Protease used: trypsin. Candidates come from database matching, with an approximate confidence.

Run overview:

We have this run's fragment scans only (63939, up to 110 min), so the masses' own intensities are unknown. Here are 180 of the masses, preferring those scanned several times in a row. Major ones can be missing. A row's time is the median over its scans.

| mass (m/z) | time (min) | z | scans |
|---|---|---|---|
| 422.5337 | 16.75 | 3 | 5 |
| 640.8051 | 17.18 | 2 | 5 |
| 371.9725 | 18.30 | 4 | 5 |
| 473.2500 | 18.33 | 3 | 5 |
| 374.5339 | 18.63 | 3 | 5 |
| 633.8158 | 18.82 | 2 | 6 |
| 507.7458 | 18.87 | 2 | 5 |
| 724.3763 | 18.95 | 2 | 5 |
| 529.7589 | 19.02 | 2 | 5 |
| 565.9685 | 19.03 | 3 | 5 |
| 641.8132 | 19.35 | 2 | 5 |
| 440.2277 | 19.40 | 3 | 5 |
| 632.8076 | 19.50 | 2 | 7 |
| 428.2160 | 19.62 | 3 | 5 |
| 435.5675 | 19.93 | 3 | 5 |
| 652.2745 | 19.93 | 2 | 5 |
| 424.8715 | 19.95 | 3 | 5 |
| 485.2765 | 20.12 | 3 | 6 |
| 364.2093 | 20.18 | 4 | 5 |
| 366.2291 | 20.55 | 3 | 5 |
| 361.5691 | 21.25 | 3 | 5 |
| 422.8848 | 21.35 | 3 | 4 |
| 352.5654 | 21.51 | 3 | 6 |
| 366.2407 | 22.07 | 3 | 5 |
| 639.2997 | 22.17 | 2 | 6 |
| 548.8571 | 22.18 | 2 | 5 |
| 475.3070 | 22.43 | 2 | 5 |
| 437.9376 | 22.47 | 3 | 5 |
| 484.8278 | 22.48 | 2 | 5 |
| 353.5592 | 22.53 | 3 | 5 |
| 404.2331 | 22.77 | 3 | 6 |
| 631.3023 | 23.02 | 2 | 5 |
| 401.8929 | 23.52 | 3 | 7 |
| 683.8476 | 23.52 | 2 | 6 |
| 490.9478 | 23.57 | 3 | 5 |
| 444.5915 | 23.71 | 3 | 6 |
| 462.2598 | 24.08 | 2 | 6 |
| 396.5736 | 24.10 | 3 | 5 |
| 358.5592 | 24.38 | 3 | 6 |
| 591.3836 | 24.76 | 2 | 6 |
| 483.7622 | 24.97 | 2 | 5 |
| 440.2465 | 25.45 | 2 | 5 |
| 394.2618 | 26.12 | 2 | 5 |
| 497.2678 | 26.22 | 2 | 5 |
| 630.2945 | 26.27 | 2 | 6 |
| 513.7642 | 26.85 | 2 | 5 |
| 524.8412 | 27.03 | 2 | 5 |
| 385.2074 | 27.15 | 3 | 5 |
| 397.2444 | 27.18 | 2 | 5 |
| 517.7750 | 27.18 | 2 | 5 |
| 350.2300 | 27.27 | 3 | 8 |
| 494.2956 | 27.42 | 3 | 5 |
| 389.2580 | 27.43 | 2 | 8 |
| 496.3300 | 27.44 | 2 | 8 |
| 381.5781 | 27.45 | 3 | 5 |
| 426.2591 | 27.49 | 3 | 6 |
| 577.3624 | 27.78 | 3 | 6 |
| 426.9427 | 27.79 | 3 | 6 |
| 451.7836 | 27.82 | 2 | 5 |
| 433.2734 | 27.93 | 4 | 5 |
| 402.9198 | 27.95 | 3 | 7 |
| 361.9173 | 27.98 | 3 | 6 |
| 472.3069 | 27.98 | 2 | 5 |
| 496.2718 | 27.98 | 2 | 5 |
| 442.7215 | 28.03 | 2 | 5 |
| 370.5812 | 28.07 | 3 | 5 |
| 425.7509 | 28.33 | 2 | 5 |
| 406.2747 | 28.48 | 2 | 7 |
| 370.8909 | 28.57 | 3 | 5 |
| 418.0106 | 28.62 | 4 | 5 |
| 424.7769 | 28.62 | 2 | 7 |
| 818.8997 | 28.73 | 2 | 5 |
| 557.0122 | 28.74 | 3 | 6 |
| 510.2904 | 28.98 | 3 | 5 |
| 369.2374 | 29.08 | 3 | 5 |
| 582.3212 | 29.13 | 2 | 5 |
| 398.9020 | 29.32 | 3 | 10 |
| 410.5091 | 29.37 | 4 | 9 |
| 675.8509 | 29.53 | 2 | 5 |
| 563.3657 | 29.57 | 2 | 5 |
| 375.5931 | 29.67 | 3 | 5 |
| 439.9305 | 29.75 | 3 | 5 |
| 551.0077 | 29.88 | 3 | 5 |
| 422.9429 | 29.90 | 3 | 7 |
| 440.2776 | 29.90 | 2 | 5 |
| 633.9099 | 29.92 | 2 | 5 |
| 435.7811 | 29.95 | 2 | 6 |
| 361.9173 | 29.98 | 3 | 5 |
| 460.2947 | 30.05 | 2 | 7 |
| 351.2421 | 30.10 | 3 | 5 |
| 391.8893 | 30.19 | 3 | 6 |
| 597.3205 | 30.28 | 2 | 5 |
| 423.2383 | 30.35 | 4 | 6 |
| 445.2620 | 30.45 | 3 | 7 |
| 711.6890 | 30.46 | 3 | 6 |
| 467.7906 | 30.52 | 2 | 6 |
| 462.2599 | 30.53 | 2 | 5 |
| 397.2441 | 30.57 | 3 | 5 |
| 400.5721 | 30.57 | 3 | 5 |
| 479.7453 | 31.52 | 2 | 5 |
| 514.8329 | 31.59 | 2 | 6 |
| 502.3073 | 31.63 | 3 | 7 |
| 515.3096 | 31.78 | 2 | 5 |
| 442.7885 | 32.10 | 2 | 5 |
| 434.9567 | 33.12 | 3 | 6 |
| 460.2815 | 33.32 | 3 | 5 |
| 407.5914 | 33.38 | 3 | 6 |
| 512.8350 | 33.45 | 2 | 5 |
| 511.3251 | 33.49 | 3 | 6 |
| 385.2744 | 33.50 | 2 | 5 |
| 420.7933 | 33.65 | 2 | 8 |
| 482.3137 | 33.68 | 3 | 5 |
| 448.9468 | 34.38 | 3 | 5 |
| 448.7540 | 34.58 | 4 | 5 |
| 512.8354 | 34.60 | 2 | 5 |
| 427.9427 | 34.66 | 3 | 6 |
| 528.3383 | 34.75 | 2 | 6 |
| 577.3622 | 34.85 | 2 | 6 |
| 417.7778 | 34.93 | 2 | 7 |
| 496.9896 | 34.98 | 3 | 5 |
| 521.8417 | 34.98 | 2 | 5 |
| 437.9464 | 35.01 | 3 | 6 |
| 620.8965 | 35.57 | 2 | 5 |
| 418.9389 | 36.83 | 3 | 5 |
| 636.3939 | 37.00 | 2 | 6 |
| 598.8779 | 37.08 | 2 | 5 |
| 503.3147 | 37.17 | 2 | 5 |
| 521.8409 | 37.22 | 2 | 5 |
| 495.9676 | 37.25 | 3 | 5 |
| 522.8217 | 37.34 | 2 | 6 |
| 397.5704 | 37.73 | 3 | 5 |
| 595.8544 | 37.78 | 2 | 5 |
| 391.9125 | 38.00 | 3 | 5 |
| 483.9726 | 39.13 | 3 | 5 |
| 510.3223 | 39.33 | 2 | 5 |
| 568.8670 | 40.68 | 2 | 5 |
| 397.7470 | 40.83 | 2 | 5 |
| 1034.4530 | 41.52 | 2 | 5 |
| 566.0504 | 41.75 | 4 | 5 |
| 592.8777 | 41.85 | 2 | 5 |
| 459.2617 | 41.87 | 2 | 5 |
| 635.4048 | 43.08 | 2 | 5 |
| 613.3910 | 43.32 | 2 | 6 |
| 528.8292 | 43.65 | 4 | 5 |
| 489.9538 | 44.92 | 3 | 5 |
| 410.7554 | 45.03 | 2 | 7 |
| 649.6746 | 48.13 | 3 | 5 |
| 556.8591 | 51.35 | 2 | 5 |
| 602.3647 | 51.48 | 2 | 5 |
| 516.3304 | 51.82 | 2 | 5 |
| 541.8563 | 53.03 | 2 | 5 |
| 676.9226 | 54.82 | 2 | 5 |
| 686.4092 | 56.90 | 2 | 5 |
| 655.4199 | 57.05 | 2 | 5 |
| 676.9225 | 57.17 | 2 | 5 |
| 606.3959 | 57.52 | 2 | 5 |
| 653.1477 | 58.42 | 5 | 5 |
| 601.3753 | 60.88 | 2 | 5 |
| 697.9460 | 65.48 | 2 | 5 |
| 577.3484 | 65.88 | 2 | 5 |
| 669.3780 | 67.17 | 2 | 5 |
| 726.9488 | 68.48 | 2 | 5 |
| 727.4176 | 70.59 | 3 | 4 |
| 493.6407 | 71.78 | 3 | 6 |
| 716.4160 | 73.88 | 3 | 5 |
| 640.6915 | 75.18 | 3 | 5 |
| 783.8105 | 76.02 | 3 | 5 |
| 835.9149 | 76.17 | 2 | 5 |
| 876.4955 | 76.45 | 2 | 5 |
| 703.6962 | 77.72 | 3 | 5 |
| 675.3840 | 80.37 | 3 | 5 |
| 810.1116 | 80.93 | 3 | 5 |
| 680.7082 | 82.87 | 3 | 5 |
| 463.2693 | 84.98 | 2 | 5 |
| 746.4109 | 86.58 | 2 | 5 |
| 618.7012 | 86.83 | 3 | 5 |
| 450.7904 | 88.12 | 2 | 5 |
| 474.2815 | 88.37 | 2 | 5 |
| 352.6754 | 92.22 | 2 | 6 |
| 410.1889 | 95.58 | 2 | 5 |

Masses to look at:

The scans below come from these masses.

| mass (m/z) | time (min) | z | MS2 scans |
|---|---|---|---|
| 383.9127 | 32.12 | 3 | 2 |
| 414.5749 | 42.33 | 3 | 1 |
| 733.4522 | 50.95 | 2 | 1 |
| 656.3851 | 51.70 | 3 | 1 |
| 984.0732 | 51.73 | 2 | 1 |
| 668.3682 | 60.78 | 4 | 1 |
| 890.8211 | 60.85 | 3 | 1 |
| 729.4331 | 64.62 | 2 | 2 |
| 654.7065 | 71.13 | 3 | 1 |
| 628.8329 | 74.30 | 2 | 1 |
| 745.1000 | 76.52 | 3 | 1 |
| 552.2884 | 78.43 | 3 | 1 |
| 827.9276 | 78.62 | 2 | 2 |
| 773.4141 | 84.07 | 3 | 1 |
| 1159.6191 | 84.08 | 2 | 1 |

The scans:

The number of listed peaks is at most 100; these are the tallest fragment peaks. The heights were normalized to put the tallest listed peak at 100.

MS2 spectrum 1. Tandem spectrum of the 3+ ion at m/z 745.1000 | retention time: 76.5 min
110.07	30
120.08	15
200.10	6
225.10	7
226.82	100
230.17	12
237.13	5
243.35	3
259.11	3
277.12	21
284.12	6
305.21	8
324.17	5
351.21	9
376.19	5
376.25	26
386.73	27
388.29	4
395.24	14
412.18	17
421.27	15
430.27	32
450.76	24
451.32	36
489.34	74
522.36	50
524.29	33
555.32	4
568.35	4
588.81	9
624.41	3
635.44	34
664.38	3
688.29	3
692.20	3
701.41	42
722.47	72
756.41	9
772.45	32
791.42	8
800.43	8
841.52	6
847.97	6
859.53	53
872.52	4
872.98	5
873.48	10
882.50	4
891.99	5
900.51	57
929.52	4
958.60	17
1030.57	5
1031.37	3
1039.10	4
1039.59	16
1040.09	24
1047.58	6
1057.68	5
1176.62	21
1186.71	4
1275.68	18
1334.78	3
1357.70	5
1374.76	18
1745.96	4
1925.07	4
Candidates, best first:
1) (tmtpro)-ALPDAQFEVVHSLAK(tmtpro) (near certain)
Marked peaks: 110.07 [Imm-H], 120.08 [Imm-F], 200.10 [AQ internal], 225.10 [HS internal], 237.13 [VH internal], 259.11 [FE-H2O internal], 277.12 [FE internal], 284.12 [PDA internal], 305.21 [whole tag], 324.17 [VHS internal], 376.19 [FEV internal], 376.25 [b1], 412.18 [PDAQ internal], 421.27 [y5-H2O 2+], 430.27 [y5 2+], 451.32 [y1], 489.34 [b2], 522.36 [y2], 635.44 [y3], 688.29 [PDAQFE internal], 701.41 [b4], 722.47 [y4], 756.41 [b11 2+], 772.45 [b5], 791.42 [b12-NH3 2+], 841.52 [y5-H2O], 859.53 [y5], 872.52 [a6], 872.98 [y13 2+], 873.48 [y13 2+ M+1], 882.50 [b6-H2O], 891.99 [b14 2+], 900.51 [b6], 929.52 [y14 2+], 958.60 [y6], 1047.58 [b7], 1057.68 [y7], 1176.62 [b8], 1186.71 [y8], 1275.68 [b9], 1374.76 [b10]

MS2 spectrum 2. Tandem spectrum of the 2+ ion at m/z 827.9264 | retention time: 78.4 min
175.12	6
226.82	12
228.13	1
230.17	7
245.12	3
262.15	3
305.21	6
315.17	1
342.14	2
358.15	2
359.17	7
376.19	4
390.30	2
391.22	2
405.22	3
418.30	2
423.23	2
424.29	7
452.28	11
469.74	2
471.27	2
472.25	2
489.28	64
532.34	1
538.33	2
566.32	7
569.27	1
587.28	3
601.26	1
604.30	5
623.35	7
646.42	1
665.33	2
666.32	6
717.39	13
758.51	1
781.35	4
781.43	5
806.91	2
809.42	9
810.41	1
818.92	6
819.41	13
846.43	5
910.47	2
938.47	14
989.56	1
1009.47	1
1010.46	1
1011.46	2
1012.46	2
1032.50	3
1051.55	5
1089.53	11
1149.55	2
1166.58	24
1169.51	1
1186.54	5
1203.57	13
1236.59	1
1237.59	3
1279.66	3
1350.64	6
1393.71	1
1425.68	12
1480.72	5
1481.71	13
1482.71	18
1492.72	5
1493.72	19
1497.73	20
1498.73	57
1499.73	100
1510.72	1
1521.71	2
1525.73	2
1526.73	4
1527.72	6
Candidates, best first:
1) (tmtpro)-FNGWELDINSR (near certain)
Marked peaks: 175.12 [y1], 228.13 [IN internal], 245.12 [y2-NH3], 262.15 [y2], 305.21 [whole tag], 315.17 [INS internal], 359.17 [y3-NH3], 376.19 [y3], 424.29 [a1], 452.28 [b1], 471.27 [y4-H2O], 472.25 [y4-NH3], 489.28 [y4], 538.33 [a2], 566.32 [b2], 587.28 [y5-NH3], 604.30 [y5], 623.35 [b3], 717.39 [y6], 781.43 [a4], 809.42 [b4], 818.92 [p-H2O 2+], 819.41 [p-NH3 2+], 846.43 [y7], 910.47 [a5], 938.47 [b5], 1032.50 [y8], 1051.55 [b6], 1089.53 [y9], 1149.55 [b7-NH3], 1166.58 [b7], 1186.54 [y10-NH3], 1203.57 [y10], 1279.66 [b8], 1393.71 [b9]

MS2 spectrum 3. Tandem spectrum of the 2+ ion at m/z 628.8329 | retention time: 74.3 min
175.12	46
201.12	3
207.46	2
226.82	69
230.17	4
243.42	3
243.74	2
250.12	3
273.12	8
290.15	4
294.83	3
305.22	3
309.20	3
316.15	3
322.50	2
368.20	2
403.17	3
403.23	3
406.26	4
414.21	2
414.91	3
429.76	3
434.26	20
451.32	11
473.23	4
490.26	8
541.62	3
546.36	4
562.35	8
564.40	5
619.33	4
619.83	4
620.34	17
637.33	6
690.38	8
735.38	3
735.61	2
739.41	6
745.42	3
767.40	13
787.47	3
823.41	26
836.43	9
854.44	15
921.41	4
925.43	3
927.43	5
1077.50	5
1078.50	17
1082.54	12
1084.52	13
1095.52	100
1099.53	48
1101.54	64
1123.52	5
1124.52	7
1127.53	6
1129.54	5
Candidates, best first:
1) (tmtpro)-EWFSLDR (near certain)
Marked peaks: 175.12 [y1], 273.12 [y2-NH3], 290.15 [y2], 305.22 [whole tag], 316.15 [SLD internal], 403.23 [y3], 406.26 [a1], 434.26 [b1], 473.23 [y4-NH3], 490.26 [y4], 619.83 [p-H2O 2+], 620.34 [b2], 637.33 [y5], 739.41 [a3], 767.40 [b3], 823.41 [y6], 836.43 [b4-H2O], 854.44 [b4], 1082.54 [b6]

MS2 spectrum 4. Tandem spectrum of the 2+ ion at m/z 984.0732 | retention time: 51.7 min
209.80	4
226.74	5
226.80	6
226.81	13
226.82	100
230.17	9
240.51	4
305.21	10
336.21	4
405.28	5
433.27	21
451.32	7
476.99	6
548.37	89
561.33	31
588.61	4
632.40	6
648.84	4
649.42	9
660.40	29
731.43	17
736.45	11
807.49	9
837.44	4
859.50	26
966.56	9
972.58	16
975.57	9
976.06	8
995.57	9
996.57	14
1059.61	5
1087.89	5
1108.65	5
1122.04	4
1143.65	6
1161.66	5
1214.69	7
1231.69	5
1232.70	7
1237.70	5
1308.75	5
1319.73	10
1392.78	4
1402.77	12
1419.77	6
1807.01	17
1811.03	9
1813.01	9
Candidates, best first:
1) (tmtpro)-QQVAQLSTASTPK(tmtpro) (near certain)
Marked peaks: 305.21 [whole tag], 405.28 [a1], 433.27 [b1], 451.32 [y1], 548.37 [y2], 561.33 [b2], 632.40 [a3], 649.42 [y3], 660.40 [b3], 731.43 [b4], 736.45 [y4], 807.49 [y5], 859.50 [b5], 972.58 [b6], 995.57 [y7], 1059.61 [b7], 1108.65 [y8], 1231.69 [b9], 1232.70 [b9 M+1], 1419.77 [b11]

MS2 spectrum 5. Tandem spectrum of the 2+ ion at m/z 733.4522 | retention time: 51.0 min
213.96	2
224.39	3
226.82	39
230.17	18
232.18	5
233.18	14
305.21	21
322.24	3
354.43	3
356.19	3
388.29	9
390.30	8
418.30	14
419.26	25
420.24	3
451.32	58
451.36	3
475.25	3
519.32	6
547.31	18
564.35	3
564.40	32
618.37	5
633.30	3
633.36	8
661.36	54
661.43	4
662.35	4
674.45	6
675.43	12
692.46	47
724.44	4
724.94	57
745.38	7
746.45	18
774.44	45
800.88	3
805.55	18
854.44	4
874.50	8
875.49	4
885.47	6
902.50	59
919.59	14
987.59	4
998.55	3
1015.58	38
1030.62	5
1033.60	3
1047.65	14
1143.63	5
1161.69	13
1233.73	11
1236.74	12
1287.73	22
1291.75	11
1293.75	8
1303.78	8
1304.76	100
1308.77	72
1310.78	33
Candidates, best first:
1) (tmtpro)-NQNIQLK(tmtpro) (near certain)
Marked peaks: 305.21 [whole tag], 356.19 [QNI internal], 419.26 [b1], 451.32 [y1], 519.32 [a2], 547.31 [b2], 564.40 [y2], 633.36 [a3], 661.36 [b3], 674.45 [y3-H2O], 675.43 [y3-NH3], 692.46 [y3], 724.44 [p-H2O 2+], 724.94 [p-NH3 2+], 746.45 [a4], 774.44 [b4], 805.55 [y4], 874.50 [a5], 885.47 [b5-NH3], 902.50 [b5], 919.59 [y5], 987.59 [a6], 998.55 [b6-NH3], 1015.58 [b6], 1030.62 [y6-NH3], 1047.65 [y6]

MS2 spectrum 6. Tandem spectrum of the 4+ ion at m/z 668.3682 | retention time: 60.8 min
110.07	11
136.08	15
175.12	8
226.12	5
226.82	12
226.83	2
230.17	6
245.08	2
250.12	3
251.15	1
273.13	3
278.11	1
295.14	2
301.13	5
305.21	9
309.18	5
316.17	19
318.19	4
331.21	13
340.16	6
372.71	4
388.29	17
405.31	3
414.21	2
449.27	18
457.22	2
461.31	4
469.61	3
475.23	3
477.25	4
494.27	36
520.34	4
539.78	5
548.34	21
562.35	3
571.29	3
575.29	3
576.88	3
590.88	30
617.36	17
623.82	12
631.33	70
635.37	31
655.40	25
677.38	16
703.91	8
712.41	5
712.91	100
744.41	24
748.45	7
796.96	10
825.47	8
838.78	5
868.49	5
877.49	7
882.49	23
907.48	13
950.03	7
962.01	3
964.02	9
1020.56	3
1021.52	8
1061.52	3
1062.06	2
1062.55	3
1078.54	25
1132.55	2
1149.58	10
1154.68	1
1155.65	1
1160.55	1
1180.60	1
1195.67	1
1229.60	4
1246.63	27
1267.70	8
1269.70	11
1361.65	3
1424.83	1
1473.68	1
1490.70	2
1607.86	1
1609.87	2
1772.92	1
Candidates, best first:
1) (tmtpro)-GSVSLK(tmtpro)EDPAGNYIHYGVR (near certain)
Marked peaks: 110.07 [Imm-H], 136.08 [Imm-Y], 175.12 [y1], 226.12 [PAG internal], 245.08 [ED internal], 250.12 [NY-CO internal], 251.15 [IH internal], 273.13 [HY-CO internal], 278.11 [NY internal], 301.13 [HY internal], 305.21 [whole tag], 316.17 [y5 2+], 331.21 [y3], 340.16 [PAGN internal], 372.71 [y6 2+], 414.21 [YIH internal], 449.27 [b2], 457.22 [HYGV internal], 477.25 [y4-NH3], 494.27 [y4], 520.34 [a3], 539.78 [y9 2+], 548.34 [b3], 562.35 [K(tmtpro)E internal], 575.29 [y10 2+], 590.88 [b6 2+], 617.36 [b4-H2O], 623.82 [y11 2+], 631.33 [y5], 635.37 [b4], 655.40 [b7 2+], 677.38 [K(tmtpro)ED internal], 703.91 [b8-H2O 2+], 712.91 [b8 2+], 744.41 [y6], 748.45 [b5], 796.96 [b10 2+], 825.47 [b11 2+], 882.49 [b12 2+], 907.48 [y7], 962.01 [y14 2+], 964.02 [b13 2+], 1020.56 [b14 2+], 1021.52 [y8], 1061.52 [y9-NH3], 1062.06 [y16 2+], 1078.54 [y9], 1132.55 [y10-NH3], 1149.58 [y10], 1229.60 [y11-NH3], 1246.63 [y11], 1361.65 [y12], 1424.83 [b8], 1473.68 [y13-NH3], 1490.70 [y13]

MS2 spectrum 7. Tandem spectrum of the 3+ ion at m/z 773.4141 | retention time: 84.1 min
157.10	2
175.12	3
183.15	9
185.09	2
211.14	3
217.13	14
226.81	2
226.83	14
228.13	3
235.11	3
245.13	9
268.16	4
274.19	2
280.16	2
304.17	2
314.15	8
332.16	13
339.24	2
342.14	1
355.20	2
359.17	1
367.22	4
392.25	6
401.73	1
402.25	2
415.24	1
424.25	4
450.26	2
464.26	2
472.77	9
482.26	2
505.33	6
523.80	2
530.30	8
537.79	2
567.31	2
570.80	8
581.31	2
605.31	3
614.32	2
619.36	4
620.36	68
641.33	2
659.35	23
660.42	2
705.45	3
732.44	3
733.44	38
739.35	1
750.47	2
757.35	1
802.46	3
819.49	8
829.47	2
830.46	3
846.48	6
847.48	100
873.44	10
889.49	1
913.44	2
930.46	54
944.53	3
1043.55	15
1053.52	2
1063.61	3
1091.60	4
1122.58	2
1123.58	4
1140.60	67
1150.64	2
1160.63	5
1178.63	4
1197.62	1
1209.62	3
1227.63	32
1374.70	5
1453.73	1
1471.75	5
Candidates, best first:
1) (tmtpro)-SLDINPFSPIGVDEQQVR (near certain)
Marked peaks: 157.10 [GV internal], 175.12 [y1], 183.15 [PI-CO internal], 185.09 [SP internal], 211.14 [PI internal], 217.13 [PF-CO internal], 228.13 [IN internal], 235.11 [FS internal], 245.13 [PF internal], 268.16 [PIG internal], 274.19 [y2], 314.15 [PFS-H2O internal], 332.16 [PFS internal], 355.20 [SPIG internal], 359.17 [NPF internal], 392.25 [b1], 402.25 [y3], 482.26 [PIGVD internal], 505.33 [b2], 530.30 [y4], 570.80 [y10 2+], 605.31 [y11-H2O 2+], 614.32 [y11 2+], 620.36 [b3], 641.33 [y5-H2O], 659.35 [y5], 705.45 [a4], 733.44 [b4], 757.35 [y6-NH3], 819.49 [a5], 829.47 [b5-H2O], 830.46 [b5-NH3], 847.48 [b5], 873.44 [y7], 913.44 [y8-NH3], 930.46 [y8], 944.53 [b6], 1043.55 [y9], 1063.61 [a7], 1091.60 [b7], 1122.58 [y10-H2O], 1123.58 [y10-NH3], 1140.60 [y10], 1150.64 [a8], 1160.63 [b8-H2O], 1178.63 [b8], 1209.62 [y11-H2O], 1227.63 [y11], 1374.70 [y12], 1453.73 [y13-H2O], 1471.75 [y13]

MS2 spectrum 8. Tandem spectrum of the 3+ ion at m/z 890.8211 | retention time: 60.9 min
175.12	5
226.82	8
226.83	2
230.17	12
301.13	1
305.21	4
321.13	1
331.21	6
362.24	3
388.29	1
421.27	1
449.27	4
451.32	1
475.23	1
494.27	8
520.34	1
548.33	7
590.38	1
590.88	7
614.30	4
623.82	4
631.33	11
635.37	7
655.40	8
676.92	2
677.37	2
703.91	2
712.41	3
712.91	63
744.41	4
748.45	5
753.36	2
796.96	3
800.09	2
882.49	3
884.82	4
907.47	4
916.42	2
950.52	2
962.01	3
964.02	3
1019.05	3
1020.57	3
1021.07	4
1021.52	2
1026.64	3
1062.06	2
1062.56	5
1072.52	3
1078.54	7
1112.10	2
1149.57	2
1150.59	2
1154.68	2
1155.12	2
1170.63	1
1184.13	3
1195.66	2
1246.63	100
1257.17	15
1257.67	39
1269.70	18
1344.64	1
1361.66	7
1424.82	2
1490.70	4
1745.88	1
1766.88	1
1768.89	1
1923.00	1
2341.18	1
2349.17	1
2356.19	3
The same neutral mass as scan 6, in a different charge state and at about the same time. Recurring here: that scan's y9, y10, y11, y11 2+, y12, y13, y14 2+ and y16 2+.
Candidates, best first:
1) (tmtpro)-GSVSLK(tmtpro)EDPAGNYIHYGVR (near certain)
Marked peaks: 175.12 [y1], 301.13 [HY internal], 305.21 [whole tag], 331.21 [y3], 362.24 [b1], 421.27 [a2], 449.27 [b2], 494.27 [y4], 520.34 [a3], 548.33 [b3], 590.88 [b6 2+], 614.30 [y5-NH3], 623.82 [y11 2+], 631.33 [y5], 635.37 [b4], 655.40 [b7 2+], 677.37 [K(tmtpro)ED internal], 703.91 [b8-H2O 2+], 712.91 [b8 2+], 744.41 [y6], 748.45 [b5], 796.96 [b10 2+], 882.49 [b12 2+], 884.82 [p-H2O 3+], 907.47 [y7], 962.01 [y14 2+], 964.02 [b13 2+], 1020.57 [b14 2+], 1021.07 [b14 2+ M+1], 1021.52 [y8], 1062.06 [y16 2+], 1062.56 [y16 2+ M+1], 1078.54 [y9], 1149.57 [y10], 1155.12 [y18 2+], 1170.63 [b16 2+], 1246.63 [y11], 1344.64 [y12-NH3], 1361.66 [y12], 1424.82 [b8], 1490.70 [y13], 1923.00 [y14]

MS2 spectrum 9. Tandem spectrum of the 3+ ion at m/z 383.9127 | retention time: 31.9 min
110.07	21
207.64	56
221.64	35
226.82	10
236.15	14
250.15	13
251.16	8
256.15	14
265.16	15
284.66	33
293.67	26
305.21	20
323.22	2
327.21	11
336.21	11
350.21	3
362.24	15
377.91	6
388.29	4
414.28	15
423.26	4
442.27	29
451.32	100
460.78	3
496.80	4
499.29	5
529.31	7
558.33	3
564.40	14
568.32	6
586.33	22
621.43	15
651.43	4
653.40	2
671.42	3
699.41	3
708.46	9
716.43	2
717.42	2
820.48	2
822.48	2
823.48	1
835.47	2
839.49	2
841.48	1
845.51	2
Candidates, best first: unassigned

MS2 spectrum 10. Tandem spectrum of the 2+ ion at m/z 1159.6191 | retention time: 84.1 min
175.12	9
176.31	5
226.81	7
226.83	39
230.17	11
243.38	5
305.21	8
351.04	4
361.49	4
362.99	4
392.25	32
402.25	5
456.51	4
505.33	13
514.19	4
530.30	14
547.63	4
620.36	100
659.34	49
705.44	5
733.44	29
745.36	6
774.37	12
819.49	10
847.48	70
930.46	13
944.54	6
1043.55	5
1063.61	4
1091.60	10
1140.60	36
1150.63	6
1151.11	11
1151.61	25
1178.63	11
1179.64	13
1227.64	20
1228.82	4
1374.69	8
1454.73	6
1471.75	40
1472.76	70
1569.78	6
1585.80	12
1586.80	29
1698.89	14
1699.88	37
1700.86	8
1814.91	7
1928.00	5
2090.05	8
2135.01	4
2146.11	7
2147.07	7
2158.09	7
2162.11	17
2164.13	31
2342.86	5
The same neutral mass as scan 7, in a different charge state and at about the same time. Recurring here: that scan's y4, y5, y8, y9, y10, y11, y12 and y13.
Candidates, best first:
1) (tmtpro)-SLDINPFSPIGVDEQQVR (near certain)
Marked peaks: 175.12 [y1], 305.21 [whole tag], 392.25 [b1], 402.25 [y3], 505.33 [b2], 530.30 [y4], 620.36 [b3], 659.34 [y5], 705.44 [a4], 733.44 [b4], 774.37 [y6], 819.49 [a5], 847.48 [b5], 930.46 [y8], 944.54 [b6], 1043.55 [y9], 1063.61 [a7], 1091.60 [b7], 1140.60 [y10], 1151.11 [p-NH3 2+], 1151.61 [p-NH3 2+ M+1], 1178.63 [b8], 1179.64 [b8 M+1], 1227.64 [y11], 1374.69 [y12], 1454.73 [y13-NH3], 1471.75 [y13], 1472.76 [y13 M+1], 1585.80 [y14], 1698.89 [y15]

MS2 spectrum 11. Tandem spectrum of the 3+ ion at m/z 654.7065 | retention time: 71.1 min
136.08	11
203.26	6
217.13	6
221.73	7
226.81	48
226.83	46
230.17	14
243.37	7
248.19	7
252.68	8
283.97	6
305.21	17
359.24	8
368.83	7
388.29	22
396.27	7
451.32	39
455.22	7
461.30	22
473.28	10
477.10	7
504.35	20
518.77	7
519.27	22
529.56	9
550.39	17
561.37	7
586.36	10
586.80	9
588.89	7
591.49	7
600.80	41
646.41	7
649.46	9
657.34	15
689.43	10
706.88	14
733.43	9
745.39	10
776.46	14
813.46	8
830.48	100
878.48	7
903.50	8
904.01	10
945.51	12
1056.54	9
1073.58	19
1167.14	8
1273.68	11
Candidates, best first:
1) AK(tmtpro)GQSLQDPFLNALR (near certain)
Marked peaks: 252.68 [b2 2+], 305.21 [whole tag], 359.24 [y3], 473.28 [y4], 504.35 [b2], 561.37 [b3], 586.36 [y5], 689.43 [b4], 733.43 [y6], 776.46 [b5], 813.46 [y7-NH3], 830.48 [y7], 945.51 [y8], 1056.54 [y9-NH3], 1073.58 [y9], 1273.68 [y11]

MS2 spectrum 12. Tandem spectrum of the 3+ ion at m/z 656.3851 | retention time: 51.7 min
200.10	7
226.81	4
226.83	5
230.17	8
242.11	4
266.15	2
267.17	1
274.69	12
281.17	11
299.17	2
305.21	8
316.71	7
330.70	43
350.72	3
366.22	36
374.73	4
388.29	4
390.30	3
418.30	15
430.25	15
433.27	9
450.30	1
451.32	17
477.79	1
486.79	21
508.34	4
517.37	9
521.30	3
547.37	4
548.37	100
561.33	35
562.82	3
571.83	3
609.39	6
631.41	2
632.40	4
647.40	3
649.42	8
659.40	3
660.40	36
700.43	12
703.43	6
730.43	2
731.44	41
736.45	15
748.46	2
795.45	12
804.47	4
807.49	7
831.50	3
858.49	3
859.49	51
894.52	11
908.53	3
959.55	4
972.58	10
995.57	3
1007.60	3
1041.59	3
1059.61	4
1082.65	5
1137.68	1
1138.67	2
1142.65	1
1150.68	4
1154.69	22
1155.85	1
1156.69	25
Same neutral mass as scan 4, in a different charge state and at about the same time. The peaks in common include that scan's b6, b7, y1, y2, y3, y4, y5 and y7.
Candidates, best first:
1) (tmtpro)-QQVAQLSTASTPK(tmtpro) (near certain)
Marked peaks: 200.10 [AQ internal], 274.69 [y2 2+], 299.17 [QVA internal], 305.21 [whole tag], 433.27 [b1], 451.32 [y1], 548.37 [y2], 561.33 [b2], 631.41 [y3-H2O], 632.40 [a3], 649.42 [y3], 660.40 [b3], 731.44 [b4], 736.45 [y4], 807.49 [y5], 831.50 [a5], 859.49 [b5], 908.53 [y6], 972.58 [b6], 995.57 [y7], 1041.59 [b7-H2O], 1059.61 [b7], 1142.65 [b8-H2O]
Likely co-fragmented peptide: (tmtpro)-LVGETGK(tmtpro) (2+), giving 508.34 [y2], 517.37 [b2], 609.39 [y3], 703.43 [b4], 795.45 [y5], 804.47 [b5], 894.52 [y6]

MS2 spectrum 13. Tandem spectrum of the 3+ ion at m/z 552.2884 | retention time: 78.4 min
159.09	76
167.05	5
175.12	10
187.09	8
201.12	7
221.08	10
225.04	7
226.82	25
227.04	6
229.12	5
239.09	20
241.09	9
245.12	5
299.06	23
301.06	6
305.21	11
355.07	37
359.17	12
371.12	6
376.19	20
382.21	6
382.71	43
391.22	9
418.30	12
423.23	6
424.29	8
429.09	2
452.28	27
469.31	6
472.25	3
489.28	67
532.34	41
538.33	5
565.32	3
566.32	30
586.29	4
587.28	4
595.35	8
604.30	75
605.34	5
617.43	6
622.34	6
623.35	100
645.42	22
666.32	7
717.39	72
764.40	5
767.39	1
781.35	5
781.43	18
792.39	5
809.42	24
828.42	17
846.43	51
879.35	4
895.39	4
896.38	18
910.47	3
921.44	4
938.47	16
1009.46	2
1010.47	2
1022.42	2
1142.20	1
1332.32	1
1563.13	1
Same neutral mass as scan 2, at another charge and at about the same time. Shared peaks include that scan's b4, b5, y1, y3, y4, y5, y6 and y7.
Candidates, best first:
1) (tmtpro)-FNGWELDINSR (near certain)
Marked peaks: 159.09 [Imm-W], 175.12 [y1], 201.12 [LD-CO internal], 229.12 [LD internal], 245.12 [y2-NH3], 305.21 [whole tag], 359.17 [y3-NH3], 376.19 [y3], 424.29 [a1], 452.28 [b1], 472.25 [y4-NH3], 489.28 [y4], 538.33 [a2], 566.32 [b2], 586.29 [y5-H2O], 587.28 [y5-NH3], 595.35 [a3], 604.30 [y5], 605.34 [b3-H2O], 623.35 [b3], 717.39 [y6], 781.43 [a4], 792.39 [b4-NH3], 809.42 [b4], 828.42 [y7-H2O], 846.43 [y7], 910.47 [a5], 921.44 [b5-NH3], 938.47 [b5]

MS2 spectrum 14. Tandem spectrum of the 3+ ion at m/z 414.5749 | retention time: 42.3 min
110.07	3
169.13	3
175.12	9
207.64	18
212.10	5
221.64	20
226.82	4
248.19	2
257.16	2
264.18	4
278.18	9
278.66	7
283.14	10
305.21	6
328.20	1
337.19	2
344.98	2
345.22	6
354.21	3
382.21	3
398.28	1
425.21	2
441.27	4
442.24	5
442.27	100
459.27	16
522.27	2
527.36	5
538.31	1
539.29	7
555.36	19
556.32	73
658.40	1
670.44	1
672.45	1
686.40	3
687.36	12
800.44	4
Candidates, best first:
1) (tmtpro)-HLMPNAVR (near certain)
Marked peaks: 110.07 [Imm-H], 175.12 [y1], 212.10 [PN internal], 221.64 [b1 2+], 257.16 [y2-NH3], 278.18 [b2 2+], 278.66 [y5 2+], 283.14 [PNA internal], 305.21 [whole tag], 328.20 [y3-NH3], 345.22 [y3], 382.21 [PNAV internal], 442.24 [y4-NH3], 442.27 [b1], 459.27 [y4], 527.36 [a2], 539.29 [y5-NH3], 555.36 [b2], 556.32 [y5], 658.40 [a3], 686.40 [b3], 687.36 [y6], 800.44 [y7]

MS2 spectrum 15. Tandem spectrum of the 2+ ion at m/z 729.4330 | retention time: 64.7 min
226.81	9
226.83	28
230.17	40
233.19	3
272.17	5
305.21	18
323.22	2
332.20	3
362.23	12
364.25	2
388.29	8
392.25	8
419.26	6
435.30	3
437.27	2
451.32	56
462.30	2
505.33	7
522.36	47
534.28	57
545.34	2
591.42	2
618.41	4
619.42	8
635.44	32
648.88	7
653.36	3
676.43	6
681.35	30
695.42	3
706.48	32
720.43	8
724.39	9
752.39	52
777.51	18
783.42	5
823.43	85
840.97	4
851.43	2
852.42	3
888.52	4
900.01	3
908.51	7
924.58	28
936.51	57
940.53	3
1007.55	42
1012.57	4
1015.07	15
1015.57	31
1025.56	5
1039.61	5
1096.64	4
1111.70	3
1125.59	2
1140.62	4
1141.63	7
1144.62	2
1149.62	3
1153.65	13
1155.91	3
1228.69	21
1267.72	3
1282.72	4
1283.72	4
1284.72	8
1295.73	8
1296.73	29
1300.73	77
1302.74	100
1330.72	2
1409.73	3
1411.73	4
Candidates, best first:
1) (tmtpro)-GGDFAALAK(tmtpro) (near certain)
Marked peaks: 305.21 [whole tag], 362.23 [b1], 419.26 [b2], 451.32 [y1], 505.33 [y2-NH3], 522.36 [y2], 534.28 [b3], 618.41 [y3-NH3], 635.44 [y3], 653.36 [a4], 681.35 [b4], 706.48 [y4], 720.43 [p-H2O 2+], 724.39 [a5], 752.39 [b5], 777.51 [y5], 823.43 [b6], 908.51 [a7], 924.58 [y6], 936.51 [b7], 1007.55 [b8], 1039.61 [y7], 1096.64 [y8]

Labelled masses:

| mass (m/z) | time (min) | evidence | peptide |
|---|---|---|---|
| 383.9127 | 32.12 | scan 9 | unlabelled |
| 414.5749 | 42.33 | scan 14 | (tmtpro)-HLMPNAVR |
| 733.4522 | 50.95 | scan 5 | (tmtpro)-NQNIQLK(tmtpro) |
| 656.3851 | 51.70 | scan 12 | (tmtpro)-QQVAQLSTASTPK(tmtpro) |
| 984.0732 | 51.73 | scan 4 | (tmtpro)-QQVAQLSTASTPK(tmtpro) |
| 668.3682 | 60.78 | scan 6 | (tmtpro)-GSVSLK(tmtpro)EDPAGNYIHYGVR |
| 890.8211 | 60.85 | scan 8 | (tmtpro)-GSVSLK(tmtpro)EDPAGNYIHYGVR |
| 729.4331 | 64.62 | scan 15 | (tmtpro)-GGDFAALAK(tmtpro) |
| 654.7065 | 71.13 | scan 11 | AK(tmtpro)GQSLQDPFLNALR |
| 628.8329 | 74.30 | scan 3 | (tmtpro)-EWFSLDR |
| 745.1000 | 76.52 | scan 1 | (tmtpro)-ALPDAQFEVVHSLAK(tmtpro) |
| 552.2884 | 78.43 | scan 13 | (tmtpro)-FNGWELDINSR |
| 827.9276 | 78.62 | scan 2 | (tmtpro)-FNGWELDINSR |
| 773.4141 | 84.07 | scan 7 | (tmtpro)-SLDINPFSPIGVDEQQVR |
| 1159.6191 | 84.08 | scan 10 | (tmtpro)-SLDINPFSPIGVDEQQVR |